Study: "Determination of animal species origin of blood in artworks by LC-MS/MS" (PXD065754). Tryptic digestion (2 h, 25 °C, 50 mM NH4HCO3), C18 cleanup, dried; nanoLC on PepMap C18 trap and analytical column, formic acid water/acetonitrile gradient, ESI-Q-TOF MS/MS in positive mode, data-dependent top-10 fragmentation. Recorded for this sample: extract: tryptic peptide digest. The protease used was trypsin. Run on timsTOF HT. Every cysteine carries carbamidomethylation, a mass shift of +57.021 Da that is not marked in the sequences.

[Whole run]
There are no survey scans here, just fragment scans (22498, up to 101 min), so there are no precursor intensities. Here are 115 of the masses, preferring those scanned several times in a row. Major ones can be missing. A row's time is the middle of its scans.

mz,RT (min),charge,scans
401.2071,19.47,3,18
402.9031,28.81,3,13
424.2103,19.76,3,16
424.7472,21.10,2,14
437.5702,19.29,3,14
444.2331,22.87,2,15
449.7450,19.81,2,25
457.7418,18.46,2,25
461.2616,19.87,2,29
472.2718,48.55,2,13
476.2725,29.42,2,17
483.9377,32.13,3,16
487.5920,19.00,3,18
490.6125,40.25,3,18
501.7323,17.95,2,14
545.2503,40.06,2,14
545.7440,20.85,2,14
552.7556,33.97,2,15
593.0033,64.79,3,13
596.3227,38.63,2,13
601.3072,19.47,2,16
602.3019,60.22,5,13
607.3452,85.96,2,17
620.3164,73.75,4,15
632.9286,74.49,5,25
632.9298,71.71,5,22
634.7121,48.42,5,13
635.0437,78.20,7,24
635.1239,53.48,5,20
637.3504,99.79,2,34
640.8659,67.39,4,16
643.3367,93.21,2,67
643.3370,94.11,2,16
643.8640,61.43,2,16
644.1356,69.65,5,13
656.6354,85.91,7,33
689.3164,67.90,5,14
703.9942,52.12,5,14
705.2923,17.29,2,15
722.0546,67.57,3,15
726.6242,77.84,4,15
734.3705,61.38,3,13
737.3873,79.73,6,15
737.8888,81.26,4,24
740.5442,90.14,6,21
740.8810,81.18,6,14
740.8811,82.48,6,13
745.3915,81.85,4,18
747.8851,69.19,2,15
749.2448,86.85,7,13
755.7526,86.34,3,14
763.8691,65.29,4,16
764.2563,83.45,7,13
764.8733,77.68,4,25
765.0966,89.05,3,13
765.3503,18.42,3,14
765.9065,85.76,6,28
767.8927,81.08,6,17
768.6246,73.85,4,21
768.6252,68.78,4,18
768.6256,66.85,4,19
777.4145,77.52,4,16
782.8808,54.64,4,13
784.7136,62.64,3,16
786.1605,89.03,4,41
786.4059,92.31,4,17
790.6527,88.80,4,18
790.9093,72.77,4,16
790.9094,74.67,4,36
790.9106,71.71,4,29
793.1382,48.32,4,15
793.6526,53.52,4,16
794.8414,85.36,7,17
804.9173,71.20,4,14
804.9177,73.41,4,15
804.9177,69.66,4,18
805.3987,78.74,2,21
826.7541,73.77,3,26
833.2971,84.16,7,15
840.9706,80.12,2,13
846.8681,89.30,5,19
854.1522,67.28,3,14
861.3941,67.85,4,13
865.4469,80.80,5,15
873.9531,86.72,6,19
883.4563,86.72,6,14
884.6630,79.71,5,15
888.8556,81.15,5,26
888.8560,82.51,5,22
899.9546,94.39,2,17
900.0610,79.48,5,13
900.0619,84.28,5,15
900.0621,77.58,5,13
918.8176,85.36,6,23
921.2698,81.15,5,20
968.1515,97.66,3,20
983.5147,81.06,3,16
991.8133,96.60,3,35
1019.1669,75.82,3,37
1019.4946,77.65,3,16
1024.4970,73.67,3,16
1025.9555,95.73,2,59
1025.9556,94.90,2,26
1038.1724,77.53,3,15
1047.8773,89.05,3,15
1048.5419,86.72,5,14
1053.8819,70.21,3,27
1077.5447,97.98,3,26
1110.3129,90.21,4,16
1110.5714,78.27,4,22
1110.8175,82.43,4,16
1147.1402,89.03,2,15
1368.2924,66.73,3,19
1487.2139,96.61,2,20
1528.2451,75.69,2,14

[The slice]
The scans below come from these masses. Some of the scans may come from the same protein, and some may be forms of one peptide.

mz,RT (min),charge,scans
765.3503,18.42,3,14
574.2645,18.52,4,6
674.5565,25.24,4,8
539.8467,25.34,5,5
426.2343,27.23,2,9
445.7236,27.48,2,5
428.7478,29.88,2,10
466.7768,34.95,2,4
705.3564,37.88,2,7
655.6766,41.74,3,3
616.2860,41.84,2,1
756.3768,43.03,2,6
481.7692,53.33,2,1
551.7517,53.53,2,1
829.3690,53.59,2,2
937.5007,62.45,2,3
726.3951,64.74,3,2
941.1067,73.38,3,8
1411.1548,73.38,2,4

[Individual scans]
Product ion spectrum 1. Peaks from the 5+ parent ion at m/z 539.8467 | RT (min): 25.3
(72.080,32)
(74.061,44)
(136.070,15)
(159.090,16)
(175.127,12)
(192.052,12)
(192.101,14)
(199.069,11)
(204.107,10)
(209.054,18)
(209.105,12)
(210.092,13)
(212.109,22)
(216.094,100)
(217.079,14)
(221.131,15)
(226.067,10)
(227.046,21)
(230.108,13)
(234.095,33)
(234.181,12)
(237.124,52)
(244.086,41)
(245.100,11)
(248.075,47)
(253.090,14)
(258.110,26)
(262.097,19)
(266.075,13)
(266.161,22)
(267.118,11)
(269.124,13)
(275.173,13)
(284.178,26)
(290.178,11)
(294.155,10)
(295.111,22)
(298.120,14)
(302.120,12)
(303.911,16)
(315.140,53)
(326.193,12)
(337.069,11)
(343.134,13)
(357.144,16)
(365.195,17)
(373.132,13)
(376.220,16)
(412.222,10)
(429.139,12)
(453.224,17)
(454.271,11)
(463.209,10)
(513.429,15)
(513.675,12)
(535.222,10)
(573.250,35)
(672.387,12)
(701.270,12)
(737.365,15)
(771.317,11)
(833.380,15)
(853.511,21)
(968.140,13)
Best candidate: WQSGNTYTCSVSHEALHSHHTQK
Certainty: 0.90
Competing matches: nothing close
Peak annotations:
(72.080,32) (imm V)
(74.061,44) (y1^2)
(136.070,15) (n/a)
(159.090,16) (imm W)
(175.127,12) (n/a)
(192.052,12) (n/a)
(192.101,14) (n/a)
(199.069,11) (n/a)
(204.107,10) (n/a)
(209.054,18) (n/a)
(209.105,12) (n/a)
(210.092,13) (n/a)
(212.109,22) (n/a)
(216.094,100) (n/a)
(217.079,14) (n/a)
(221.131,15) (n/a)
(226.067,10) (n/a)
(227.046,21) (n/a)
(230.108,13) (n/a)
(234.095,33) (n/a)
(234.181,12) (n/a)
(237.124,52) (n/a)
(244.086,41) (n/a)
(245.100,11) (n/a)
(248.075,47) (n/a)
(253.090,14) (n/a)
(258.110,26) (n/a)
(262.097,19) (n/a)
(266.075,13) (n/a)
(266.161,22) (n/a)
(267.118,11) (n/a)
(269.124,13) (n/a)
(275.173,13) (y2)
(284.178,26) (n/a)
(290.178,11) (n/a)
(294.155,10) (n/a)
(295.111,22) (n/a)
(298.120,14) (b2-NH3)
(302.120,12) (n/a)
(303.911,16) (n/a)
(315.140,53) (b2)
(326.193,12) (n/a)
(337.069,11) (n/a)
(343.134,13) (n/a)
(357.144,16) (n/a)
(365.195,17) (n/a)
(373.132,13) (n/a)
(376.220,16) (y3)
(412.222,10) (n/a)
(429.139,12) (n/a)
(453.224,17) (n/a)
(454.271,11) (n/a)
(463.209,10) (n/a)
(513.429,15) (n/a)
(513.675,12) (n/a)
(535.222,10) (n/a)
(573.250,35) (b5)
(672.387,12) (n/a)
(701.270,12) (n/a)
(737.365,15) (y6)
(771.317,11) (n/a)
(833.380,15) (n/a)
(853.511,21) (n/a)
(968.140,13) (n/a)

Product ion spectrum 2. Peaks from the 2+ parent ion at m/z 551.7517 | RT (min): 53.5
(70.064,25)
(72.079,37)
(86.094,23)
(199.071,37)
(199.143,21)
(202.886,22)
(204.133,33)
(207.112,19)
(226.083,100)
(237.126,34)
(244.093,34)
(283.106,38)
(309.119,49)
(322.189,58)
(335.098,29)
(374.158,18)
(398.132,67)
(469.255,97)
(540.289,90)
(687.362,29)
Best candidate: ENGDFAFFR
Certainty: 0.99
Competing matches: nothing close
Peak annotations:
(70.064,25) (n/a)
(72.079,37) (n/a)
(86.094,23) (n/a)
(199.071,37) (n/a)
(199.143,21) (n/a)
(202.886,22) (n/a)
(204.133,33) (n/a)
(207.112,19) (n/a)
(226.083,100) (b2-H2O)
(237.126,34) (n/a)
(244.093,34) (b2)
(283.106,38) (b3-H2O)
(309.119,49) (n/a)
(322.189,58) (y2)
(335.098,29) (n/a)
(374.158,18) (n/a)
(398.132,67) (b4-H2O)
(469.255,97) (y3)
(540.289,90) (y4)
(687.362,29) (y5)

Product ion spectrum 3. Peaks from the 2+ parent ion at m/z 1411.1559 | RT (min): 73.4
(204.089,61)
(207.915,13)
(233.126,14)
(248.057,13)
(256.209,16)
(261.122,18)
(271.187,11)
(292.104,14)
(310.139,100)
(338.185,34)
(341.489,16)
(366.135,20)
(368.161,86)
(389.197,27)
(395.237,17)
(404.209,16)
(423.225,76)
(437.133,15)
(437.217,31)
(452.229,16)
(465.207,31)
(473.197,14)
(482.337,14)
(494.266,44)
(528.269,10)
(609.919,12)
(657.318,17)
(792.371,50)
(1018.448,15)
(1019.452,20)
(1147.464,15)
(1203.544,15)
Best candidate: GFYPPDIAVEWEITGQPEPENNYR
Certainty: 0.90
Competing matches: nothing close
Peak annotations:
(204.089,61) (n/a)
(207.915,13) (n/a)
(233.126,14) (n/a)
(248.057,13) (n/a)
(256.209,16) (n/a)
(261.122,18) (n/a)
(271.187,11) (n/a)
(292.104,14) (n/a)
(310.139,100) (PPD internal)
(338.185,34) (y2)
(341.489,16) (n/a)
(366.135,20) (n/a)
(368.161,86) (b3)
(389.197,27) (n/a)
(395.237,17) (n/a)
(404.209,16) (n/a)
(423.225,76) (PPDI internal)
(437.133,15) (n/a)
(437.217,31) (a4)
(452.229,16) (y3)
(465.207,31) (b4)
(473.197,14) (n/a)
(482.337,14) (n/a)
(494.266,44) (PPDIA internal)
(528.269,10) (n/a)
(609.919,12) (n/a)
(657.318,17) (n/a)
(792.371,50) (y6)
(1018.448,15) (y8)
(1019.452,20) (n/a)
(1147.464,15) (n/a)
(1203.544,15) (y10)

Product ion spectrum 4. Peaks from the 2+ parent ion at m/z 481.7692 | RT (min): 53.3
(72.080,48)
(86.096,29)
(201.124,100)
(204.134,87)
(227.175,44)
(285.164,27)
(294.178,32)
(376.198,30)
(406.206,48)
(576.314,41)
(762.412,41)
Best candidate: SLVSGLW[+15.9949]GK
Certainty: 0.90
Competing matches: nothing close
Peak annotations:
(72.080,48) (imm V)
(86.096,29) (imm L/I)
(201.124,100) (b2)
(204.134,87) (y2)
(227.175,44) (n/a)
(285.164,27) (n/a)
(294.178,32) (n/a)
(376.198,30) (n/a)
(406.206,48) (y3)
(576.314,41) (y5)
(762.412,41) (y7)

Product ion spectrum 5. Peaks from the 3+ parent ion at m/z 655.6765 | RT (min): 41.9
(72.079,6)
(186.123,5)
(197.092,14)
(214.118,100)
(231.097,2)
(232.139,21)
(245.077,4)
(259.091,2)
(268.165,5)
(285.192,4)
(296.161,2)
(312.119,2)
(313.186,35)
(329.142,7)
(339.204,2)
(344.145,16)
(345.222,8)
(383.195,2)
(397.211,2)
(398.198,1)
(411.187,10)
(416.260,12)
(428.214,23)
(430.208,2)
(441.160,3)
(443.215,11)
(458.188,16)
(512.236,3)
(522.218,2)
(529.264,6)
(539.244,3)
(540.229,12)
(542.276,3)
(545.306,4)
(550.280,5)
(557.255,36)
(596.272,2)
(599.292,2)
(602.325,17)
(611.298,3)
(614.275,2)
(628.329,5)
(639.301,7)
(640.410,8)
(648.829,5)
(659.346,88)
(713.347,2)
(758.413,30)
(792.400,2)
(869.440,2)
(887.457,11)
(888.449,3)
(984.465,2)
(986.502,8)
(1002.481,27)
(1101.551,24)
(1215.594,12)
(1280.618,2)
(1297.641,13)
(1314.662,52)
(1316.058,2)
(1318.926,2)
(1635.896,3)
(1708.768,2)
Best candidate: EEAPSLRPVPPPVSGGGYR
Certainty: 0.90
Competing matches: nothing close
Peak annotations:
(72.079,6) (imm V)
(186.123,5) (n/a)
(197.092,14) (n/a)
(214.118,100) (n/a)
(231.097,2) (a2)
(232.139,21) (n/a)
(245.077,4) (n/a)
(259.091,2) (b2)
(268.165,5) (n/a)
(285.192,4) (n/a)
(296.161,2) (n/a)
(312.119,2) (b3-H2O)
(313.186,35) (n/a)
(329.142,7) (n/a)
(339.204,2) (n/a)
(344.145,16) (n/a)
(345.222,8) (n/a)
(383.195,2) (b7-H2O^2)
(397.211,2) (n/a)
(398.198,1) (n/a)
(411.187,10) (n/a)
(416.260,12) (n/a)
(428.214,23) (n/a)
(430.208,2) (n/a)
(441.160,3) (n/a)
(443.215,11) (n/a)
(458.188,16) (n/a)
(512.236,3) (n/a)
(522.218,2) (n/a)
(529.264,6) (n/a)
(539.244,3) (n/a)
(540.229,12) (n/a)
(542.276,3) (n/a)
(545.306,4) (n/a)
(550.280,5) (n/a)
(557.255,36) (n/a)
(596.272,2) (y6)
(599.292,2) (n/a)
(602.325,17) (n/a)
(611.298,3) (n/a)
(614.275,2) (n/a)
(628.329,5) (n/a)
(639.301,7) (n/a)
(640.410,8) (n/a)
(648.829,5) (n/a)
(659.346,88) (n/a)
(713.347,2) (n/a)
(758.413,30) (n/a)
(792.400,2) (y8)
(869.440,2) (n/a)
(887.457,11) (b18-NH3^2)
(888.449,3) (n/a)
(984.465,2) (n/a)
(986.502,8) (y10)
(1002.481,27) (n/a)
(1101.551,24) (n/a)
(1215.594,12) (n/a)
(1280.618,2) (n/a)
(1297.641,13) (n/a)
(1314.662,52) (n/a)
(1316.058,2) (n/a)
(1318.926,2) (n/a)
(1635.896,3) (y16)
(1708.768,2) (n/a)

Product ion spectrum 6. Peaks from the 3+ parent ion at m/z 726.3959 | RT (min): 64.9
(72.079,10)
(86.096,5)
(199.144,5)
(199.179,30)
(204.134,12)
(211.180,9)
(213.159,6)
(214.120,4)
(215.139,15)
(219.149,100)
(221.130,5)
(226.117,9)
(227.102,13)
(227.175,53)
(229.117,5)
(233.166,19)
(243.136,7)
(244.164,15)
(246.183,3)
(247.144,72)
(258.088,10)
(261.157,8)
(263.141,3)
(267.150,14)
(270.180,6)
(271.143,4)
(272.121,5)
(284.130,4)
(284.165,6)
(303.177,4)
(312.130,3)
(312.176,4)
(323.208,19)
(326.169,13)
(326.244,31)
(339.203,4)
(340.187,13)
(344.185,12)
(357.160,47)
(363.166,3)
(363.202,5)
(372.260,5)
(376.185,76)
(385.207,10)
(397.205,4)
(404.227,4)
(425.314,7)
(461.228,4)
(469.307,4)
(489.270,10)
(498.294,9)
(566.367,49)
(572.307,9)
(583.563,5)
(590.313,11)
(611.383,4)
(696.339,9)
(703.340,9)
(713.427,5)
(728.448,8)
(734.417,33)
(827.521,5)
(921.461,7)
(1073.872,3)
Best candidate: CPVPEIPGAPSVFIFPPKPK
Certainty: 0.90
Competing matches: nothing close
Peak annotations:
(72.079,10) (imm V)
(86.096,5) (imm L/I)
(199.144,5) (n/a)
(199.179,30) (n/a)
(204.134,12) (n/a)
(211.180,9) (n/a)
(213.159,6) (n/a)
(214.120,4) (n/a)
(215.139,15) (n/a)
(219.149,100) (n/a)
(221.130,5) (n/a)
(226.117,9) (n/a)
(227.102,13) (n/a)
(227.175,53) (n/a)
(229.117,5) (n/a)
(233.166,19) (n/a)
(243.136,7) (n/a)
(244.164,15) (y2)
(246.183,3) (n/a)
(247.144,72) (n/a)
(258.088,10) (b2)
(261.157,8) (n/a)
(263.141,3) (n/a)
(267.150,14) (n/a)
(270.180,6) (n/a)
(271.143,4) (n/a)
(272.121,5) (n/a)
(284.130,4) (n/a)
(284.165,6) (n/a)
(303.177,4) (n/a)
(312.130,3) (n/a)
(312.176,4) (n/a)
(323.208,19) (n/a)
(326.169,13) (n/a)
(326.244,31) (n/a)
(339.203,4) (n/a)
(340.187,13) (n/a)
(344.185,12) (n/a)
(357.160,47) (b3)
(363.166,3) (n/a)
(363.202,5) (n/a)
(372.260,5) (y3)
(376.185,76) (n/a)
(385.207,10) (n/a)
(397.205,4) (n/a)
(404.227,4) (n/a)
(425.314,7) (n/a)
(461.228,4) (n/a)
(469.307,4) (y4)
(489.270,10) (n/a)
(498.294,9) (n/a)
(566.367,49) (y5)
(572.307,9) (n/a)
(583.563,5) (n/a)
(590.313,11) (n/a)
(611.383,4) (n/a)
(696.339,9) (b6)
(703.340,9) (n/a)
(713.427,5) (y6)
(728.448,8) (n/a)
(734.417,33) (n/a)
(827.521,5) (n/a)
(921.461,7) (b9)
(1073.872,3) (n/a)

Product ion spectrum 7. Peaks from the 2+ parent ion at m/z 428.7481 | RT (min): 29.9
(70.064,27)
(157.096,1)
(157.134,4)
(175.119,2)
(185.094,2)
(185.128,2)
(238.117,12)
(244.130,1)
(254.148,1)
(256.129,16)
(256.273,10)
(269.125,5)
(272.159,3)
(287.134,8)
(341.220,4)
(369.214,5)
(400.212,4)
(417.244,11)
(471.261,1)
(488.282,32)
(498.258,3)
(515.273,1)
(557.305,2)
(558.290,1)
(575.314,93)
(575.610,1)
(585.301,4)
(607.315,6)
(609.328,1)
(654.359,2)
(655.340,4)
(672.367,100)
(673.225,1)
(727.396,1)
Best candidate: ALPSAIER
Certainty: 0.99
Competing matches: nothing close
Peak annotations:
(70.064,27) (imm P)
(157.096,1) (PS-CO internal)
(157.134,4) (a2)
(175.119,2) (y1)
(185.094,2) (PS internal)
(185.128,2) (b2)
(238.117,12) (PSA-H2O internal)
(244.130,1) (n/a)
(254.148,1) (SAI-H2O internal)
(256.129,16) (PSA internal)
(256.273,10) (n/a)
(269.125,5) (n/a)
(272.159,3) (SAI internal)
(287.134,8) (y2-NH3)
(341.220,4) (a4)
(369.214,5) (b4)
(400.212,4) (n/a)
(417.244,11) (y3)
(471.261,1) (y4-NH3)
(488.282,32) (y4)
(498.258,3) (PSAIE internal)
(515.273,1) (n/a)
(557.305,2) (y5-H2O)
(558.290,1) (y5-NH3)
(575.314,93) (y5)
(575.610,1) (n/a)
(585.301,4) (n/a)
(607.315,6) (n/a)
(609.328,1) (n/a)
(654.359,2) (y6-H2O)
(655.340,4) (y6-NH3)
(672.367,100) (y6)
(673.225,1) (n/a)
(727.396,1) (n/a)

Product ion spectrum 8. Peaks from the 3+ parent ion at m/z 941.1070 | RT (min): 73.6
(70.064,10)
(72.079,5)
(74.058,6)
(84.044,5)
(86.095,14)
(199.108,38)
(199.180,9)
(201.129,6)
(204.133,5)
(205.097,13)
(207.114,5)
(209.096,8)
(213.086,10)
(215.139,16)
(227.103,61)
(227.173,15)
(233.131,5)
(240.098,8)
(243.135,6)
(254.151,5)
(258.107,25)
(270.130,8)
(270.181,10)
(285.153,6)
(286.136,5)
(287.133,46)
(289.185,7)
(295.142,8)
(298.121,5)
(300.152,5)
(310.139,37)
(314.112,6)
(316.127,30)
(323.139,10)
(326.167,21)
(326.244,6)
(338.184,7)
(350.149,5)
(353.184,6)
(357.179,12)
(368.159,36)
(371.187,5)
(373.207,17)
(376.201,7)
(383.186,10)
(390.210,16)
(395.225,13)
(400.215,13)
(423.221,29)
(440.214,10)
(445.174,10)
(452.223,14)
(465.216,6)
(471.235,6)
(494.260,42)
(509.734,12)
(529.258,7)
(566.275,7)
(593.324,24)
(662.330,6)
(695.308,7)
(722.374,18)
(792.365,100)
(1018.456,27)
Same neutral mass as scan 3, at another charge and at about the same time. Shared peaks include that scan's b3, b4, y2, y3, y6 and y8.
Best candidate: GFYPPDIAVEWEITGQPEPENNYR
Certainty: 0.90
Competing matches: nothing close
Peak annotations:
(70.064,10) (imm P)
(72.079,5) (imm V)
(74.058,6) (n/a)
(84.044,5) (imm E-H2O)
(86.095,14) (imm L/I)
(199.108,38) (n/a)
(199.180,9) (n/a)
(201.129,6) (n/a)
(204.133,5) (n/a)
(205.097,13) (b2)
(207.114,5) (n/a)
(209.096,8) (n/a)
(213.086,10) (n/a)
(215.139,16) (n/a)
(227.103,61) (n/a)
(227.173,15) (n/a)
(233.131,5) (n/a)
(240.098,8) (n/a)
(243.135,6) (n/a)
(254.151,5) (n/a)
(258.107,25) (n/a)
(270.130,8) (n/a)
(270.181,10) (n/a)
(285.153,6) (n/a)
(286.136,5) (n/a)
(287.133,46) (TGQ internal)
(289.185,7) (n/a)
(295.142,8) (n/a)
(298.121,5) (n/a)
(300.152,5) (n/a)
(310.139,37) (PPD internal)
(314.112,6) (n/a)
(316.127,30) (n/a)
(323.139,10) (n/a)
(326.167,21) (n/a)
(326.244,6) (n/a)
(338.184,7) (y2)
(350.149,5) (b3-H2O)
(353.184,6) (n/a)
(357.179,12) (n/a)
(368.159,36) (b3)
(371.187,5) (n/a)
(373.207,17) (n/a)
(376.201,7) (n/a)
(383.186,10) (n/a)
(390.210,16) (n/a)
(395.225,13) (n/a)
(400.215,13) (n/a)
(423.221,29) (PPDI internal)
(440.214,10) (n/a)
(445.174,10) (EWE internal)
(452.223,14) (y3)
(465.216,6) (b4)
(471.235,6) (n/a)
(494.260,42) (PPDIA internal)
(509.734,12) (y8^2)
(529.258,7) (n/a)
(566.275,7) (y4)
(593.324,24) (n/a)
(662.330,6) (n/a)
(695.308,7) (y5)
(722.374,18) (n/a)
(792.365,100) (y6)
(1018.456,27) (y8)

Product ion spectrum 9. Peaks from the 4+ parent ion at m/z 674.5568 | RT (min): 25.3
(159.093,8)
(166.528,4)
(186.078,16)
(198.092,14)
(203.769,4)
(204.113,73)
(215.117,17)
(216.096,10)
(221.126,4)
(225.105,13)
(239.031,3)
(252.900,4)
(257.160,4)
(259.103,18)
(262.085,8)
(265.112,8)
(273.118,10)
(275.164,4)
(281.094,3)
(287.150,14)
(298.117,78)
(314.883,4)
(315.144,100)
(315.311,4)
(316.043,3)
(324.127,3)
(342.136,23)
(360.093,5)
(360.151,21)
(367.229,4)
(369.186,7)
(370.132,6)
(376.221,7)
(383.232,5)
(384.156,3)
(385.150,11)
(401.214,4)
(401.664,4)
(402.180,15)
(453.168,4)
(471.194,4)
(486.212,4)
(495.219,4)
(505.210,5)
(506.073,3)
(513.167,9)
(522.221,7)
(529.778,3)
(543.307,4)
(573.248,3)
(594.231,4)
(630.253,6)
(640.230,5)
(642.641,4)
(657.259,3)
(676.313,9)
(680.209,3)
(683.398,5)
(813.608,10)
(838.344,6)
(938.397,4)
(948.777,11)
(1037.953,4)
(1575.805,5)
The same neutral mass as scan 1, in a different charge state and at about the same time. The peaks in common include that scan's b2, b5 and y3.
Best candidate: WQSGNTYTCSVSHEALHSHHTQK
Certainty: 0.90
Competing matches: nothing close
Peak annotations:
(159.093,8) (imm W)
(166.528,4) (n/a)
(186.078,16) (n/a)
(198.092,14) (n/a)
(203.769,4) (n/a)
(204.113,73) (n/a)
(215.117,17) (n/a)
(216.096,10) (n/a)
(221.126,4) (n/a)
(225.105,13) (n/a)
(239.031,3) (n/a)
(252.900,4) (n/a)
(257.160,4) (y2-H2O)
(259.103,18) (SGN internal)
(262.085,8) (n/a)
(265.112,8) (n/a)
(273.118,10) (QSG internal)
(275.164,4) (n/a)
(281.094,3) (n/a)
(287.150,14) (a2)
(298.117,78) (b2-NH3)
(314.883,4) (n/a)
(315.144,100) (b2)
(315.311,4) (n/a)
(316.043,3) (n/a)
(324.127,3) (n/a)
(342.136,23) (n/a)
(360.093,5) (n/a)
(360.151,21) (SGNT internal)
(367.229,4) (n/a)
(369.186,7) (y6^2)
(370.132,6) (n/a)
(376.221,7) (y3)
(383.232,5) (n/a)
(384.156,3) (n/a)
(385.150,11) (b3-NH3)
(401.214,4) (n/a)
(401.664,4) (n/a)
(402.180,15) (b3)
(453.168,4) (n/a)
(471.194,4) (n/a)
(486.212,4) (n/a)
(495.219,4) (n/a)
(505.210,5) (n/a)
(506.073,3) (n/a)
(513.167,9) (n/a)
(522.221,7) (n/a)
(529.778,3) (y9^2)
(543.307,4) (n/a)
(573.248,3) (b5)
(594.231,4) (n/a)
(630.253,6) (n/a)
(640.230,5) (n/a)
(642.641,4) (n/a)
(657.259,3) (b6-NH3)
(676.313,9) (n/a)
(680.209,3) (n/a)
(683.398,5) (n/a)
(813.608,10) (n/a)
(838.344,6) (n/a)
(938.397,4) (b8)
(948.777,11) (n/a)
(1037.953,4) (n/a)
(1575.805,5) (n/a)

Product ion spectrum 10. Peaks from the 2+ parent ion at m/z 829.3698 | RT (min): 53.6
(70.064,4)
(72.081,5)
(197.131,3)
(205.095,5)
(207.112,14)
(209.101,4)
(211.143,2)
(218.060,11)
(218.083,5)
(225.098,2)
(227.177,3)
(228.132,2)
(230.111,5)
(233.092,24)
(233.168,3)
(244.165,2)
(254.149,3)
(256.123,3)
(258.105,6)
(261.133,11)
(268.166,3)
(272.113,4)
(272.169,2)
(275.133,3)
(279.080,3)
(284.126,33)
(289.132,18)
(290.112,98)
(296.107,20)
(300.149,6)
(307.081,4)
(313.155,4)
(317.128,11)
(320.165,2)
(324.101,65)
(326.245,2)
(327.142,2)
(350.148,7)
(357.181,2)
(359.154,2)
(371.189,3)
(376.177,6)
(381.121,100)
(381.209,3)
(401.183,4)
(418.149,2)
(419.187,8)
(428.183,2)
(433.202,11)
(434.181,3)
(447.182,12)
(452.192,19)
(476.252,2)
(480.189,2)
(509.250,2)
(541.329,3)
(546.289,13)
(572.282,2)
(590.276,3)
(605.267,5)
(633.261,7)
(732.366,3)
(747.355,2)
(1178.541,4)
Best candidate: YCGVPGEYWLGNDK
Certainty: 0.99
Competing matches: nothing close
Peak annotations:
(70.064,4) (imm P)
(72.081,5) (imm V)
(197.131,3) (n/a)
(205.095,5) (n/a)
(207.112,14) (n/a)
(209.101,4) (n/a)
(211.143,2) (n/a)
(218.060,11) (n/a)
(218.083,5) (n/a)
(225.098,2) (n/a)
(227.177,3) (n/a)
(228.132,2) (n/a)
(230.111,5) (n/a)
(233.092,24) (n/a)
(233.168,3) (n/a)
(244.165,2) (n/a)
(254.149,3) (GVP internal)
(256.123,3) (n/a)
(258.105,6) (n/a)
(261.133,11) (n/a)
(268.166,3) (n/a)
(272.113,4) (n/a)
(272.169,2) (n/a)
(275.133,3) (n/a)
(279.080,3) (n/a)
(284.126,33) (n/a)
(289.132,18) (n/a)
(290.112,98) (n/a)
(296.107,20) (a2)
(300.149,6) (n/a)
(307.081,4) (n/a)
(313.155,4) (n/a)
(317.128,11) (CGV internal)
(320.165,2) (n/a)
(324.101,65) (b2)
(326.245,2) (n/a)
(327.142,2) (n/a)
(350.148,7) (n/a)
(357.181,2) (n/a)
(359.154,2) (y3-NH3)
(371.189,3) (n/a)
(376.177,6) (y3)
(381.121,100) (b3)
(381.209,3) (n/a)
(401.183,4) (n/a)
(418.149,2) (n/a)
(419.187,8) (n/a)
(428.183,2) (n/a)
(433.202,11) (y4)
(434.181,3) (n/a)
(447.182,12) (PGEY internal)
(452.192,19) (a4)
(476.252,2) (n/a)
(480.189,2) (b4)
(509.250,2) (n/a)
(541.329,3) (n/a)
(546.289,13) (y5)
(572.282,2) (n/a)
(590.276,3) (n/a)
(605.267,5) (n/a)
(633.261,7) (PGEYW internal)
(732.366,3) (y6)
(747.355,2) (n/a)
(1178.541,4) (y10)

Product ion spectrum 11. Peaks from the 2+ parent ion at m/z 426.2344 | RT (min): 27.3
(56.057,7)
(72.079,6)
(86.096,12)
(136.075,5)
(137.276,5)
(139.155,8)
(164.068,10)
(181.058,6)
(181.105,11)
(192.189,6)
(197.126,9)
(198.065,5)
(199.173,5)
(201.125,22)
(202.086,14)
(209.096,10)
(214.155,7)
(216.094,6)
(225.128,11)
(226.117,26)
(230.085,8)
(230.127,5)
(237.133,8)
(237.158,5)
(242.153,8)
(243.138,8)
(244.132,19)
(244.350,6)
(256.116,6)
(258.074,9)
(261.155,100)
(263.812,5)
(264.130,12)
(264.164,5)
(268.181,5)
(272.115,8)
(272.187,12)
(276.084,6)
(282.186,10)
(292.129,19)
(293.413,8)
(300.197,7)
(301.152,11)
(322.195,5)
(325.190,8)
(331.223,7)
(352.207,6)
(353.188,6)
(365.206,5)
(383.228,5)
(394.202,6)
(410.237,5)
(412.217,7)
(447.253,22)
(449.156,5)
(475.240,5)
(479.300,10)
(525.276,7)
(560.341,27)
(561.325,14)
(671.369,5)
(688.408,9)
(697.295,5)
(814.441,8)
Best candidate: YQLSVNK
Certainty: 0.45
Competing matches: something else, probability 0.55
Peak annotations:
(56.057,7) (n/a)
(72.079,6) (n/a)
(86.096,12) (imm L/I)
(136.075,5) (imm Y)
(137.276,5) (n/a)
(139.155,8) (n/a)
(164.068,10) (n/a)
(181.058,6) (n/a)
(181.105,11) (n/a)
(192.189,6) (n/a)
(197.126,9) (n/a)
(198.065,5) (n/a)
(199.173,5) (n/a)
(201.125,22) (n/a)
(202.086,14) (n/a)
(209.096,10) (n/a)
(214.155,7) (n/a)
(216.094,6) (n/a)
(225.128,11) (n/a)
(226.117,26) (n/a)
(230.085,8) (n/a)
(230.127,5) (n/a)
(237.133,8) (n/a)
(237.158,5) (n/a)
(242.153,8) (n/a)
(243.138,8) (n/a)
(244.132,19) (y2-NH3)
(244.350,6) (n/a)
(256.116,6) (n/a)
(258.074,9) (n/a)
(261.155,100) (y2)
(263.812,5) (n/a)
(264.130,12) (n/a)
(264.164,5) (n/a)
(268.181,5) (n/a)
(272.115,8) (n/a)
(272.187,12) (n/a)
(276.084,6) (n/a)
(282.186,10) (n/a)
(292.129,19) (b2)
(293.413,8) (n/a)
(300.197,7) (n/a)
(301.152,11) (SVN internal)
(322.195,5) (n/a)
(325.190,8) (n/a)
(331.223,7) (n/a)
(352.207,6) (n/a)
(353.188,6) (n/a)
(365.206,5) (n/a)
(383.228,5) (n/a)
(394.202,6) (n/a)
(410.237,5) (n/a)
(412.217,7) (n/a)
(447.253,22) (y4)
(449.156,5) (n/a)
(475.240,5) (n/a)
(479.300,10) (n/a)
(525.276,7) (n/a)
(560.341,27) (y5)
(561.325,14) (n/a)
(671.369,5) (y6-NH3)
(688.408,9) (n/a)
(697.295,5) (n/a)
(814.441,8) (n/a)

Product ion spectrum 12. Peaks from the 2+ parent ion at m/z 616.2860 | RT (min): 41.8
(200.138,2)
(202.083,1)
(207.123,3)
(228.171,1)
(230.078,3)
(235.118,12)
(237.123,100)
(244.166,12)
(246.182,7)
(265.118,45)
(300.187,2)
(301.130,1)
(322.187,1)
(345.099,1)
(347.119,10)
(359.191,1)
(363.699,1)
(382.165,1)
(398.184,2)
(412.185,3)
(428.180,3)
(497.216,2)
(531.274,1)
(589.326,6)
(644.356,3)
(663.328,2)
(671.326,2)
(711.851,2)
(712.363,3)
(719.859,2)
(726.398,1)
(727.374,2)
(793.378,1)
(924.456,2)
Best candidate: DNDGWITADPK
Certainty: 0.90
Competing matches: nothing close
Peak annotations:
(200.138,2) (n/a)
(202.083,1) (a2)
(207.123,3) (n/a)
(228.171,1) (n/a)
(230.078,3) (b2)
(235.118,12) (n/a)
(237.123,100) (n/a)
(244.166,12) (y2)
(246.182,7) (n/a)
(265.118,45) (n/a)
(300.187,2) (n/a)
(301.130,1) (n/a)
(322.187,1) (n/a)
(345.099,1) (b3)
(347.119,10) (n/a)
(359.191,1) (y3)
(363.699,1) (n/a)
(382.165,1) (n/a)
(398.184,2) (n/a)
(412.185,3) (n/a)
(428.180,3) (n/a)
(497.216,2) (n/a)
(531.274,1) (y5)
(589.326,6) (n/a)
(644.356,3) (y6)
(663.328,2) (n/a)
(671.326,2) (n/a)
(711.851,2) (n/a)
(712.363,3) (n/a)
(719.859,2) (n/a)
(726.398,1) (n/a)
(727.374,2) (n/a)
(793.378,1) (n/a)
(924.456,2) (n/a)

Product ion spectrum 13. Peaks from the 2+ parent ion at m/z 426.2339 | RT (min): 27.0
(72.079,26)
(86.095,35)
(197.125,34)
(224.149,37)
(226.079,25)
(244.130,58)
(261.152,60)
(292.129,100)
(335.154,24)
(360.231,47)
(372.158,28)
Best candidate: YQLSVNK
Certainty: 0.60
Competing matches: YQISVNK, probability 0.25; something else, probability 0.15
The sequence fits with Ile and with Leu.
Peak annotations (first sequence):
(72.079,26) (imm V)
(86.095,35) (imm L/I)
(197.125,34) (n/a)
(224.149,37) (n/a)
(226.079,25) (n/a)
(244.130,58) (y2-NH3)
(261.152,60) (y2)
(292.129,100) (b2)
(335.154,24) (n/a)
(360.231,47) (y3)
(372.158,28) (n/a)

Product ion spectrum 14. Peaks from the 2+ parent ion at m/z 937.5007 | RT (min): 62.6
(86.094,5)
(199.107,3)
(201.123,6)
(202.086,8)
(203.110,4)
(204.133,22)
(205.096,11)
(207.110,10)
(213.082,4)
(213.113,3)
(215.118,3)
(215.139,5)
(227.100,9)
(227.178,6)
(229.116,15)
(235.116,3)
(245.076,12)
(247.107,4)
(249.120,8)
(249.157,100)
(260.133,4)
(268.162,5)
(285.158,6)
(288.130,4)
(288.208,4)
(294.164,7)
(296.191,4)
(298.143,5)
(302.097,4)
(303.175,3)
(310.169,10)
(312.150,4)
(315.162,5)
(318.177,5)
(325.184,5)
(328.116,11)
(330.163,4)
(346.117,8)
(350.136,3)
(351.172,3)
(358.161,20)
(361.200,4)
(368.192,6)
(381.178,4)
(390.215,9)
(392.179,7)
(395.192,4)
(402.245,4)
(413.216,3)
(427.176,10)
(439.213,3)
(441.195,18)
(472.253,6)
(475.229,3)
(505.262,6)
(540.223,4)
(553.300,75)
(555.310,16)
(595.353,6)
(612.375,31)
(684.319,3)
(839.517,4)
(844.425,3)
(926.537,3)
Best candidate: LYIDETVNSNIPINLR
Certainty: 0.45
Competing matches: something else, probability 0.55
Peak annotations:
(86.094,5) (imm L/I)
(199.107,3) (n/a)
(201.123,6) (n/a)
(202.086,8) (n/a)
(203.110,4) (n/a)
(204.133,22) (n/a)
(205.096,11) (n/a)
(207.110,10) (n/a)
(213.082,4) (n/a)
(213.113,3) (n/a)
(215.118,3) (n/a)
(215.139,5) (n/a)
(227.100,9) (n/a)
(227.178,6) (n/a)
(229.116,15) (n/a)
(235.116,3) (n/a)
(245.076,12) (n/a)
(247.107,4) (n/a)
(249.120,8) (n/a)
(249.157,100) (a2)
(260.133,4) (n/a)
(268.162,5) (n/a)
(285.158,6) (n/a)
(288.130,4) (n/a)
(288.208,4) (y2)
(294.164,7) (n/a)
(296.191,4) (n/a)
(298.143,5) (n/a)
(302.097,4) (n/a)
(303.175,3) (n/a)
(310.169,10) (n/a)
(312.150,4) (n/a)
(315.162,5) (n/a)
(318.177,5) (n/a)
(325.184,5) (NIP internal)
(328.116,11) (n/a)
(330.163,4) (ETV internal)
(346.117,8) (n/a)
(350.136,3) (n/a)
(351.172,3) (n/a)
(358.161,20) (IDE internal)
(361.200,4) (n/a)
(368.192,6) (n/a)
(381.178,4) (n/a)
(390.215,9) (n/a)
(392.179,7) (YID internal)
(395.192,4) (n/a)
(402.245,4) (y3)
(413.216,3) (n/a)
(427.176,10) (n/a)
(439.213,3) (n/a)
(441.195,18) (n/a)
(472.253,6) (n/a)
(475.229,3) (n/a)
(505.262,6) (b4)
(540.223,4) (n/a)
(553.300,75) (n/a)
(555.310,16) (n/a)
(595.353,6) (y5-NH3)
(612.375,31) (y5)
(684.319,3) (n/a)
(839.517,4) (y7)
(844.425,3) (n/a)
(926.537,3) (y8)

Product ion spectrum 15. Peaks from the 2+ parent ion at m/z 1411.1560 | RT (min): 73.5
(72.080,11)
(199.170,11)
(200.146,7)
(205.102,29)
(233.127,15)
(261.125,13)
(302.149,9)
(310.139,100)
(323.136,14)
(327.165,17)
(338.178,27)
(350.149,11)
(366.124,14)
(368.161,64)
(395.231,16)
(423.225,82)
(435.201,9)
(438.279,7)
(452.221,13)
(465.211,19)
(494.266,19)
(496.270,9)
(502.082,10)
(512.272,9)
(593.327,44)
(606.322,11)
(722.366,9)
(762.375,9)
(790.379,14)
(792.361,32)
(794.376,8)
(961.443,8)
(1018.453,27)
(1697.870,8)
Same precursor as scan 3 and at about the same time. Recurring here: that scan's b3, b4, y2, y3, y6 and y8.
Best candidate: GFYPPDIAVEWEITGQPEPENNYR
Certainty: 0.90
Competing matches: nothing close
Peak annotations:
(72.080,11) (imm V)
(199.170,11) (n/a)
(200.146,7) (n/a)
(205.102,29) (n/a)
(233.127,15) (n/a)
(261.125,13) (n/a)
(302.149,9) (n/a)
(310.139,100) (PPD internal)
(323.136,14) (n/a)
(327.165,17) (n/a)
(338.178,27) (y2)
(350.149,11) (b3-H2O)
(366.124,14) (n/a)
(368.161,64) (b3)
(395.231,16) (n/a)
(423.225,82) (PPDI internal)
(435.201,9) (y3-NH3)
(438.279,7) (n/a)
(452.221,13) (y3)
(465.211,19) (b4)
(494.266,19) (n/a)
(496.270,9) (PDIAV internal)
(502.082,10) (n/a)
(512.272,9) (n/a)
(593.327,44) (PPDIAV internal)
(606.322,11) (n/a)
(722.366,9) (n/a)
(762.375,9) (a7)
(790.379,14) (b7)
(792.361,32) (y6)
(794.376,8) (n/a)
(961.443,8) (n/a)
(1018.453,27) (y8)
(1697.870,8) (n/a)

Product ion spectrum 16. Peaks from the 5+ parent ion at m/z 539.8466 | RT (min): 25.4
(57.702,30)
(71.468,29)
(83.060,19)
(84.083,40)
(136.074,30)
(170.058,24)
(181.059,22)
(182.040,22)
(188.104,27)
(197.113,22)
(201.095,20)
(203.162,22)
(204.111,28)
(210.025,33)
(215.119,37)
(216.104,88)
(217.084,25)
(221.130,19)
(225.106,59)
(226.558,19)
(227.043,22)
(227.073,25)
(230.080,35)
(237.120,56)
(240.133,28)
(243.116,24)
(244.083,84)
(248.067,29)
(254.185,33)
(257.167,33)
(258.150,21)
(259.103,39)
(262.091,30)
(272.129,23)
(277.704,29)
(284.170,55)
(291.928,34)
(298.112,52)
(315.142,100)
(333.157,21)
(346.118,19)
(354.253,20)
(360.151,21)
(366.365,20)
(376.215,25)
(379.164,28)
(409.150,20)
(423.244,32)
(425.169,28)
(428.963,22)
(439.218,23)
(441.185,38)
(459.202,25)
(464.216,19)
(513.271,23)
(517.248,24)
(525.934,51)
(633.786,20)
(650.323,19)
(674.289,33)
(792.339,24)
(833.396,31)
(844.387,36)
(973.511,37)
Best candidate: WQSGNTYTCSVSHEALHSHHTQK
Certainty: 0.60
Competing matches: something else, probability 0.40
Peak annotations:
(57.702,30) (n/a)
(71.468,29) (n/a)
(83.060,19) (n/a)
(84.083,40) (n/a)
(136.074,30) (imm Y)
(170.058,24) (n/a)
(181.059,22) (n/a)
(182.040,22) (n/a)
(188.104,27) (n/a)
(197.113,22) (n/a)
(201.095,20) (n/a)
(203.162,22) (n/a)
(204.111,28) (n/a)
(210.025,33) (n/a)
(215.119,37) (n/a)
(216.104,88) (n/a)
(217.084,25) (n/a)
(221.130,19) (n/a)
(225.106,59) (n/a)
(226.558,19) (n/a)
(227.043,22) (n/a)
(227.073,25) (n/a)
(230.080,35) (n/a)
(237.120,56) (n/a)
(240.133,28) (n/a)
(243.116,24) (n/a)
(244.083,84) (n/a)
(248.067,29) (n/a)
(254.185,33) (n/a)
(257.167,33) (n/a)
(258.150,21) (n/a)
(259.103,39) (n/a)
(262.091,30) (n/a)
(272.129,23) (n/a)
(277.704,29) (n/a)
(284.170,55) (n/a)
(291.928,34) (n/a)
(298.112,52) (b2-NH3)
(315.142,100) (b2)
(333.157,21) (n/a)
(346.118,19) (n/a)
(354.253,20) (n/a)
(360.151,21) (n/a)
(366.365,20) (n/a)
(376.215,25) (y3)
(379.164,28) (n/a)
(409.150,20) (n/a)
(423.244,32) (n/a)
(425.169,28) (n/a)
(428.963,22) (n/a)
(439.218,23) (n/a)
(441.185,38) (b4-H2O)
(459.202,25) (b4)
(464.216,19) (n/a)
(513.271,23) (y4)
(517.248,24) (n/a)
(525.934,51) (n/a)
(633.786,20) (n/a)
(650.323,19) (y5)
(674.289,33) (b6)
(792.339,24) (n/a)
(833.396,31) (n/a)
(844.387,36) (n/a)
(973.511,37) (n/a)

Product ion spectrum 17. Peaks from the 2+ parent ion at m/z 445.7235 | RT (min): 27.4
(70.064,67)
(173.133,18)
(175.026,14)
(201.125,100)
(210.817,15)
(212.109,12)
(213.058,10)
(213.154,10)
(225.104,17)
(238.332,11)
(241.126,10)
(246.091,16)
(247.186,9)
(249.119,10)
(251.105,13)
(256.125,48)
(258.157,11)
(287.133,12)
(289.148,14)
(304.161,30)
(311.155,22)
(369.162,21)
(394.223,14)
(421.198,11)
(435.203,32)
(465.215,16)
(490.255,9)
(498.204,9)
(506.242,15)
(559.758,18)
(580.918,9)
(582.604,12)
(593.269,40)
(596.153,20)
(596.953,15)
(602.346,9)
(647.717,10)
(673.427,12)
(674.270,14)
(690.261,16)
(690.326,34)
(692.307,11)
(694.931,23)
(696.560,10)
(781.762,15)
Best candidate: SLPSAMER
Certainty: 0.99
Competing matches: nothing close
Peak annotations:
(70.064,67) (imm P)
(173.133,18) (n/a)
(175.026,14) (n/a)
(201.125,100) (b2)
(210.817,15) (n/a)
(212.109,12) (n/a)
(213.058,10) (n/a)
(213.154,10) (n/a)
(225.104,17) (n/a)
(238.332,11) (n/a)
(241.126,10) (n/a)
(246.091,16) (n/a)
(247.186,9) (n/a)
(249.119,10) (n/a)
(251.105,13) (n/a)
(256.125,48) (n/a)
(258.157,11) (n/a)
(287.133,12) (y2-NH3)
(289.148,14) (n/a)
(304.161,30) (y2)
(311.155,22) (n/a)
(369.162,21) (n/a)
(394.223,14) (n/a)
(421.198,11) (n/a)
(435.203,32) (y3)
(465.215,16) (n/a)
(490.255,9) (n/a)
(498.204,9) (n/a)
(506.242,15) (y4)
(559.758,18) (n/a)
(580.918,9) (n/a)
(582.604,12) (n/a)
(593.269,40) (y5)
(596.153,20) (n/a)
(596.953,15) (n/a)
(602.346,9) (n/a)
(647.717,10) (n/a)
(673.427,12) (n/a)
(674.270,14) (n/a)
(690.261,16) (n/a)
(690.326,34) (y6)
(692.307,11) (n/a)
(694.931,23) (n/a)
(696.560,10) (n/a)
(781.762,15) (n/a)

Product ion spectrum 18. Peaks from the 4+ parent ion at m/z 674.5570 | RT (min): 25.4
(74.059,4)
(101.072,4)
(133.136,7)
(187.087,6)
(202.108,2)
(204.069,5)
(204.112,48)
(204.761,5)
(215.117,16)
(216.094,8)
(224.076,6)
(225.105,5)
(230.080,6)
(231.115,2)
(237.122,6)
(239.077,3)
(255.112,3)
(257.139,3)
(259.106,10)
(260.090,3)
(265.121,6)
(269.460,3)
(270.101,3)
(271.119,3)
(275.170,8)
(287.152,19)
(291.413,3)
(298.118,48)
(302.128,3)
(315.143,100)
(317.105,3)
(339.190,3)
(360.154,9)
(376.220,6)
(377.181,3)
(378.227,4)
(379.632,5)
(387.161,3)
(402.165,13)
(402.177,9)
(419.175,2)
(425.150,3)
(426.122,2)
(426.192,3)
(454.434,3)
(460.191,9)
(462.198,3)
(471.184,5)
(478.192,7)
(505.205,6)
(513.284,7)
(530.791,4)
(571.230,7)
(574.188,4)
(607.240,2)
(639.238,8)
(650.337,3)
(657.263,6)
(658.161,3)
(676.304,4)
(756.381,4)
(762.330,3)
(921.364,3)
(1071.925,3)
Same precursor as scan 9 and at about the same time. Shared peaks include scan 9's b2, b3 and y3.
Best candidate: WQSGNTYTCSVSHEALHSHHTQK
Certainty: 0.90
Competing matches: nothing close
Peak annotations:
(74.059,4) (y1^2)
(101.072,4) (imm Q)
(133.136,7) (n/a)
(187.087,6) (n/a)
(202.108,2) (n/a)
(204.069,5) (n/a)
(204.112,48) (n/a)
(204.761,5) (n/a)
(215.117,16) (n/a)
(216.094,8) (n/a)
(224.076,6) (n/a)
(225.105,5) (n/a)
(230.080,6) (n/a)
(231.115,2) (n/a)
(237.122,6) (n/a)
(239.077,3) (n/a)
(255.112,3) (n/a)
(257.139,3) (y4^2)
(259.106,10) (n/a)
(260.090,3) (n/a)
(265.121,6) (n/a)
(269.460,3) (n/a)
(270.101,3) (n/a)
(271.119,3) (n/a)
(275.170,8) (y2)
(287.152,19) (a2)
(291.413,3) (n/a)
(298.118,48) (b2-NH3)
(302.128,3) (n/a)
(315.143,100) (b2)
(317.105,3) (n/a)
(339.190,3) (n/a)
(360.154,9) (n/a)
(376.220,6) (y3)
(377.181,3) (n/a)
(378.227,4) (n/a)
(379.632,5) (n/a)
(387.161,3) (QSGN internal)
(402.165,13) (n/a)
(402.177,9) (b3)
(419.175,2) (n/a)
(425.150,3) (YTC internal)
(426.122,2) (n/a)
(426.192,3) (n/a)
(454.434,3) (n/a)
(460.191,9) (n/a)
(462.198,3) (n/a)
(471.184,5) (n/a)
(478.192,7) (n/a)
(505.205,6) (n/a)
(513.284,7) (y4)
(530.791,4) (n/a)
(571.230,7) (n/a)
(574.188,4) (n/a)
(607.240,2) (n/a)
(639.238,8) (n/a)
(650.337,3) (y5)
(657.263,6) (b6-NH3)
(658.161,3) (n/a)
(676.304,4) (n/a)
(756.381,4) (n/a)
(762.330,3) (n/a)
(921.364,3) (b8-NH3)
(1071.925,3) (n/a)

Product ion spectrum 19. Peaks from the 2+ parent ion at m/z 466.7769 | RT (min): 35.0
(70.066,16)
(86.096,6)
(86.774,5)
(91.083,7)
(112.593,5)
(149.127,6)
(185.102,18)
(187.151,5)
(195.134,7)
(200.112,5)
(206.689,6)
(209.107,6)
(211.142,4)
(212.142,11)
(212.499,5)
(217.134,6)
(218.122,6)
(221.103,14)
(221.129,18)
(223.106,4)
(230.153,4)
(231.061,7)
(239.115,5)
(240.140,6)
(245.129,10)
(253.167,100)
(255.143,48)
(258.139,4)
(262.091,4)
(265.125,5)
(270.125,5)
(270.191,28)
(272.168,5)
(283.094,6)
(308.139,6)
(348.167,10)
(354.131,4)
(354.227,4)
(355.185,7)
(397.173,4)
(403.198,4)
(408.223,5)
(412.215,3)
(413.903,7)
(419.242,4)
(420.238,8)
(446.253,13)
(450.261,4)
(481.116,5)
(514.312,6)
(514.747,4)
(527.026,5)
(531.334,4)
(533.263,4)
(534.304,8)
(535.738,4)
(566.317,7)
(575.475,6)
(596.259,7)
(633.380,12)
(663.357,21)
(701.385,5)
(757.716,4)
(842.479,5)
Best candidate: IRPFFPR
Certainty: 0.90
Competing matches: nothing close
Peak annotations:
(70.066,16) (imm P)
(86.096,6) (imm L/I)
(86.774,5) (n/a)
(91.083,7) (n/a)
(112.593,5) (n/a)
(149.127,6) (n/a)
(185.102,18) (n/a)
(187.151,5) (n/a)
(195.134,7) (n/a)
(200.112,5) (n/a)
(206.689,6) (n/a)
(209.107,6) (n/a)
(211.142,4) (n/a)
(212.142,11) (n/a)
(212.499,5) (n/a)
(217.134,6) (PF-CO internal)
(218.122,6) (n/a)
(221.103,14) (n/a)
(221.129,18) (n/a)
(223.106,4) (n/a)
(230.153,4) (n/a)
(231.061,7) (n/a)
(239.115,5) (n/a)
(240.140,6) (n/a)
(245.129,10) (PF internal)
(253.167,100) (b2-NH3)
(255.143,48) (y2-NH3)
(258.139,4) (n/a)
(262.091,4) (n/a)
(265.125,5) (n/a)
(270.125,5) (n/a)
(270.191,28) (b2)
(272.168,5) (y2)
(283.094,6) (n/a)
(308.139,6) (n/a)
(348.167,10) (n/a)
(354.131,4) (n/a)
(354.227,4) (n/a)
(355.185,7) (n/a)
(397.173,4) (n/a)
(403.198,4) (n/a)
(408.223,5) (n/a)
(412.215,3) (n/a)
(413.903,7) (n/a)
(419.242,4) (y3)
(420.238,8) (n/a)
(446.253,13) (n/a)
(450.261,4) (n/a)
(481.116,5) (n/a)
(514.312,6) (b4)
(514.747,4) (n/a)
(527.026,5) (n/a)
(531.334,4) (n/a)
(533.263,4) (n/a)
(534.304,8) (n/a)
(535.738,4) (n/a)
(566.317,7) (y4)
(575.475,6) (n/a)
(596.259,7) (n/a)
(633.380,12) (n/a)
(663.357,21) (y5)
(701.385,5) (n/a)
(757.716,4) (n/a)
(842.479,5) (n/a)

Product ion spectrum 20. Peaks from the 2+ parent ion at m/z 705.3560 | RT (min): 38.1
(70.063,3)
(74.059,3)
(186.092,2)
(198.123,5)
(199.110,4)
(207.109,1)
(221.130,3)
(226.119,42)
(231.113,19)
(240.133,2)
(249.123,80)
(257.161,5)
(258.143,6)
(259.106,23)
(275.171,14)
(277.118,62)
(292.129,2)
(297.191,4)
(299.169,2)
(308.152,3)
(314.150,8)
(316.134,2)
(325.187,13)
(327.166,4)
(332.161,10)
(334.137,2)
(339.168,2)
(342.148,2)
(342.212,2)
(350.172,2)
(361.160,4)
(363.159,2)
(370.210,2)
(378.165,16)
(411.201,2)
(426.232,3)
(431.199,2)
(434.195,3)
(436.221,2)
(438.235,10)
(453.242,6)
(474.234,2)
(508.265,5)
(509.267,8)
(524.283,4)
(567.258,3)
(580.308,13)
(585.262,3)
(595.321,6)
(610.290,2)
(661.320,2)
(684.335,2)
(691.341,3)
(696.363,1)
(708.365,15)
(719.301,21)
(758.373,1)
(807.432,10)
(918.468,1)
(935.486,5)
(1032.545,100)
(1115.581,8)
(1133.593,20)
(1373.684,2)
Best candidate: EFTPQVQAAYQK
Certainty: 0.99
Competing matches: nothing close
Peak annotations:
(70.063,3) (imm P)
(74.059,3) (imm T)
(186.092,2) (n/a)
(198.123,5) (PQ-CO internal)
(199.110,4) (n/a)
(207.109,1) (n/a)
(221.130,3) (n/a)
(226.119,42) (PQ internal)
(231.113,19) (n/a)
(240.133,2) (n/a)
(249.123,80) (a2)
(257.161,5) (y2-H2O)
(258.143,6) (y2-NH3)
(259.106,23) (b2-H2O)
(275.171,14) (y2)
(277.118,62) (b2)
(292.129,2) (YQ internal)
(297.191,4) (n/a)
(299.169,2) (VQA internal)
(308.152,3) (n/a)
(314.150,8) (n/a)
(316.134,2) (n/a)
(325.187,13) (PQV internal)
(327.166,4) (TPQ internal)
(332.161,10) (n/a)
(334.137,2) (n/a)
(339.168,2) (n/a)
(342.148,2) (n/a)
(342.212,2) (n/a)
(350.172,2) (a3)
(361.160,4) (n/a)
(363.159,2) (n/a)
(370.210,2) (VQAA internal)
(378.165,16) (b3)
(411.201,2) (n/a)
(426.232,3) (TPQV internal)
(431.199,2) (n/a)
(434.195,3) (n/a)
(436.221,2) (n/a)
(438.235,10) (y3)
(453.242,6) (PQVQ internal)
(474.234,2) (FTPQ internal)
(508.265,5) (y9-NH3^2)
(509.267,8) (y4)
(524.283,4) (PQVQA internal)
(567.258,3) (n/a)
(580.308,13) (y5)
(585.262,3) (b5-H2O)
(595.321,6) (PQVQAA internal)
(610.290,2) (n/a)
(661.320,2) (n/a)
(684.335,2) (b6-H2O)
(691.341,3) (y6-NH3)
(696.363,1) (n/a)
(708.365,15) (y6)
(719.301,21) (n/a)
(758.373,1) (n/a)
(807.432,10) (y7)
(918.468,1) (y8-NH3)
(935.486,5) (y8)
(1032.545,100) (y9)
(1115.581,8) (y10-H2O)
(1133.593,20) (y10)
(1373.684,2) (n/a)

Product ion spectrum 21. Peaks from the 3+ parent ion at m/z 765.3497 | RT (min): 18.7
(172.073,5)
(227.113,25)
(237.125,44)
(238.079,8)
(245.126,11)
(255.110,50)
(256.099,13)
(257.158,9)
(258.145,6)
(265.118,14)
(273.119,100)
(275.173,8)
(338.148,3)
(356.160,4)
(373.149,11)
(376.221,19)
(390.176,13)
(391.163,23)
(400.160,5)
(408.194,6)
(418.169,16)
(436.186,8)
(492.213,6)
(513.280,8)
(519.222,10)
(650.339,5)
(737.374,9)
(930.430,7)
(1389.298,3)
Against scan 1, this peptide measures about 401.17 Da lighter. Recurring here: scan 1's y2, y3 and y6.
Best candidate: GNTYTCSVSHEALHSHHTQK
Certainty: 0.90
Competing matches: nothing close
Peak annotations:
(172.073,5) (b2)
(227.113,25) (n/a)
(237.125,44) (TY-CO internal)
(238.079,8) (n/a)
(245.126,11) (a3)
(255.110,50) (b3-H2O)
(256.099,13) (n/a)
(257.158,9) (n/a)
(258.145,6) (y2-NH3)
(265.118,14) (TY internal)
(273.119,100) (b3)
(275.173,8) (y2)
(338.148,3) (HEA internal)
(356.160,4) (n/a)
(373.149,11) (n/a)
(376.221,19) (y3)
(390.176,13) (n/a)
(391.163,23) (n/a)
(400.160,5) (n/a)
(408.194,6) (n/a)
(418.169,16) (b4-H2O)
(436.186,8) (b4)
(492.213,6) (n/a)
(513.280,8) (y4)
(519.222,10) (b5-H2O)
(650.339,5) (y5)
(737.374,9) (y6)
(930.430,7) (n/a)
(1389.298,3) (n/a)

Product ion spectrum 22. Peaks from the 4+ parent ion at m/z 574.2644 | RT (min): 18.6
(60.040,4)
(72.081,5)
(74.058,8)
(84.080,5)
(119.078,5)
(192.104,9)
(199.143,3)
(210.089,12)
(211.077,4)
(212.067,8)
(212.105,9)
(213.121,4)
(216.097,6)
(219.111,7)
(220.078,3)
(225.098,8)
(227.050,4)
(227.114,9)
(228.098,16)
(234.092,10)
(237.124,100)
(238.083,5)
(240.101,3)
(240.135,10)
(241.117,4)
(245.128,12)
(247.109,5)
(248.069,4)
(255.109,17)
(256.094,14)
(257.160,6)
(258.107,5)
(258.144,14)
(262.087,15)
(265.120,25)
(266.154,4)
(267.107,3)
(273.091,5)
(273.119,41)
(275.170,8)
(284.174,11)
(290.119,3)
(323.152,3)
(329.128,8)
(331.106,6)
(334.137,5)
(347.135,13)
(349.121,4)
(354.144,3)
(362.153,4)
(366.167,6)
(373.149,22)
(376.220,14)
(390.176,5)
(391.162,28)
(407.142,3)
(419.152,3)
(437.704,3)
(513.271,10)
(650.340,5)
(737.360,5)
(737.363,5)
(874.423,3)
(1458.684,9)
The same neutral mass as scan 21, at another charge and at about the same time. The peaks in common include scan 21's b3, y2, y3, y4, y5 and y6.
Best candidate: GNTYTCSVSHEALHSHHTQK
Certainty: 0.90
Competing matches: nothing close
Peak annotations:
(60.040,4) (n/a)
(72.081,5) (imm V)
(74.058,8) (n/a)
(84.080,5) (imm K-NH3)
(119.078,5) (n/a)
(192.104,9) (n/a)
(199.143,3) (n/a)
(210.089,12) (n/a)
(211.077,4) (n/a)
(212.067,8) (n/a)
(212.105,9) (n/a)
(213.121,4) (n/a)
(216.097,6) (n/a)
(219.111,7) (n/a)
(220.078,3) (n/a)
(225.098,8) (n/a)
(227.050,4) (n/a)
(227.114,9) (n/a)
(228.098,16) (n/a)
(234.092,10) (n/a)
(237.124,100) (n/a)
(238.083,5) (n/a)
(240.101,3) (n/a)
(240.135,10) (n/a)
(241.117,4) (n/a)
(245.128,12) (a3)
(247.109,5) (n/a)
(248.069,4) (n/a)
(255.109,17) (b3-H2O)
(256.094,14) (b3-NH3)
(257.160,6) (y2-H2O)
(258.107,5) (n/a)
(258.144,14) (y2-NH3)
(262.087,15) (n/a)
(265.120,25) (n/a)
(266.154,4) (n/a)
(267.107,3) (n/a)
(273.091,5) (n/a)
(273.119,41) (b3)
(275.170,8) (y2)
(284.174,11) (n/a)
(290.119,3) (n/a)
(323.152,3) (n/a)
(329.128,8) (CSV-H2O internal)
(331.106,6) (n/a)
(334.137,5) (n/a)
(347.135,13) (CSV internal)
(349.121,4) (n/a)
(354.144,3) (n/a)
(362.153,4) (HSH internal)
(366.167,6) (TYT internal)
(373.149,22) (n/a)
(376.220,14) (y3)
(390.176,5) (n/a)
(391.162,28) (n/a)
(407.142,3) (n/a)
(419.152,3) (b4-NH3)
(437.704,3) (n/a)
(513.271,10) (y4)
(650.340,5) (y5)
(737.360,5) (n/a)
(737.363,5) (y6)
(874.423,3) (y7)
(1458.684,9) (n/a)

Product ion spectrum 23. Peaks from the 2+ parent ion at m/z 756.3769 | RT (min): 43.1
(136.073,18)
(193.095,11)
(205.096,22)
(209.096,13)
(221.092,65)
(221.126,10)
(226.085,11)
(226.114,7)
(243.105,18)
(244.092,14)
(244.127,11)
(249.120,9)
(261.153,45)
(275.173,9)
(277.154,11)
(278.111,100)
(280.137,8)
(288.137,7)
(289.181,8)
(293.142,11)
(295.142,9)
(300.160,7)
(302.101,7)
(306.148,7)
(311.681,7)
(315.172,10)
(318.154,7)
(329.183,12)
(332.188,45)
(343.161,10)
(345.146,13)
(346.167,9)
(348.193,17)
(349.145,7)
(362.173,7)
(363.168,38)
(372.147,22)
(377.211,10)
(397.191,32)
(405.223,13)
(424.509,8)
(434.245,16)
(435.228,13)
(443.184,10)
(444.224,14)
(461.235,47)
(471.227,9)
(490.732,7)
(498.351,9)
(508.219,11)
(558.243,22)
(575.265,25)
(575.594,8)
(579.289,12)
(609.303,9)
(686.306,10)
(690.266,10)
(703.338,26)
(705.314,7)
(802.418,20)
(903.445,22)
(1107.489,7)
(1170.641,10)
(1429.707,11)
Best candidate: ALYGGFTVQNEANK
Certainty: 0.99
Competing matches: nothing close
Peak annotations:
(136.073,18) (imm Y)
(193.095,11) (n/a)
(205.096,22) (n/a)
(209.096,13) (n/a)
(221.092,65) (n/a)
(221.126,10) (n/a)
(226.085,11) (n/a)
(226.114,7) (n/a)
(243.105,18) (n/a)
(244.092,14) (n/a)
(244.127,11) (y2-NH3)
(249.120,9) (n/a)
(261.153,45) (y2)
(275.173,9) (n/a)
(277.154,11) (n/a)
(278.111,100) (YGG internal)
(280.137,8) (n/a)
(288.137,7) (n/a)
(289.181,8) (n/a)
(293.142,11) (n/a)
(295.142,9) (n/a)
(300.160,7) (n/a)
(302.101,7) (n/a)
(306.148,7) (n/a)
(311.681,7) (n/a)
(315.172,10) (y3-NH3)
(318.154,7) (n/a)
(329.183,12) (TVQ internal)
(332.188,45) (y3)
(343.161,10) (n/a)
(345.146,13) (n/a)
(346.167,9) (n/a)
(348.193,17) (b3)
(349.145,7) (n/a)
(362.173,7) (n/a)
(363.168,38) (GGFT internal)
(372.147,22) (n/a)
(377.211,10) (n/a)
(397.191,32) (n/a)
(405.223,13) (n/a)
(424.509,8) (n/a)
(434.245,16) (n/a)
(435.228,13) (n/a)
(443.184,10) (n/a)
(444.224,14) (b5-H2O)
(461.235,47) (y4)
(471.227,9) (n/a)
(490.732,7) (n/a)
(498.351,9) (n/a)
(508.219,11) (n/a)
(558.243,22) (y5-NH3)
(575.265,25) (n/a)
(575.594,8) (n/a)
(579.289,12) (n/a)
(609.303,9) (b6)
(686.306,10) (y6-NH3)
(690.266,10) (n/a)
(703.338,26) (y6)
(705.314,7) (n/a)
(802.418,20) (y7)
(903.445,22) (y8)
(1107.489,7) (n/a)
(1170.641,10) (n/a)
(1429.707,11) (n/a)

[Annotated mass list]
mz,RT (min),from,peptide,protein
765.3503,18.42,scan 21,GNTYTCSVSHEALHSHHTQK,IgG constant region (A0A291NHG6)
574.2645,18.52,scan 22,GNTYTCSVSHEALHSHHTQK,IgG constant region (A0A291NHG6)
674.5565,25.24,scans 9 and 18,WQSGNTYTCSVSHEALHSHHTQK,IgG constant region (A0A291NHG6)
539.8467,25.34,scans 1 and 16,WQSGNTYTCSVSHEALHSHHTQK,IgG constant region (A0A291NHG6)
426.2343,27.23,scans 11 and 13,YQLSVNK (I or L uncertain),FGB
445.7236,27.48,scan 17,SLPSAMER,a variant or close relative of IgG constant region (A0A291NHG6)
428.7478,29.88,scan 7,ALPSAIER,a variant or close relative of IgG constant region (A0A291NHG6)
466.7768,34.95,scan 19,IRPFFPR,FGB
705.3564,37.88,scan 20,EFTPQVQAAYQK,HBB (or a close relative)
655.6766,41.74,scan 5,EEAPSLRPVPPPVSGGGYR,FGB
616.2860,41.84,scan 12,DNDGWITADPK,FGB
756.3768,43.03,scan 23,ALYGGFTVQNEANK,FGB
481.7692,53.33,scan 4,SLVSGLW[+15.9949]GK,HBB (or a close relative)
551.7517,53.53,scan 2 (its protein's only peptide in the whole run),ENGDFAFFR,HRG (rests on one peptide)
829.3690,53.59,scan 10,YCGVPGEYWLGNDK,FGB
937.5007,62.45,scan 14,LYIDETVNSNIPINLR (only a guess),"FGB, if the peptide is right"
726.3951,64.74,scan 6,CPVPEIPGAPSVFIFPPKPK,a variant or close relative of IgG constant region (A0A291NHG6)
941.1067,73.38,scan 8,GFYPPDIAVEWEITGQPEPENNYR,IgG constant region (A0A291NHG6)
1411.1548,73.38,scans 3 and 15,GFYPPDIAVEWEITGQPEPENNYR,IgG constant region (A0A291NHG6)

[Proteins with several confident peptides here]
- Scans 1, 3, 6, 7, 8, 9, 15, 17, 18, 21 and 22: 6 peptides of IgG constant region (A0A291NHG6) or of its close relatives. Scan 16 may belong here too.
- Scans 4 and 20: 2 peptides of Hemoglobin subunit beta (HBB, P60524, Canis lupus). These scans cover residues 9-17 and 121-132 of its 146 residues.
- Scans 5, 10, 12, 13, 19 and 23: 6 peptides of Fibrinogen beta chain (FGB, A0ABI7Z0Z5). These scans cover residues 94-112, 355-368, 394-414, 451-461 and 524-530 of its 531 residues. Scans 11 and 14 may belong here too.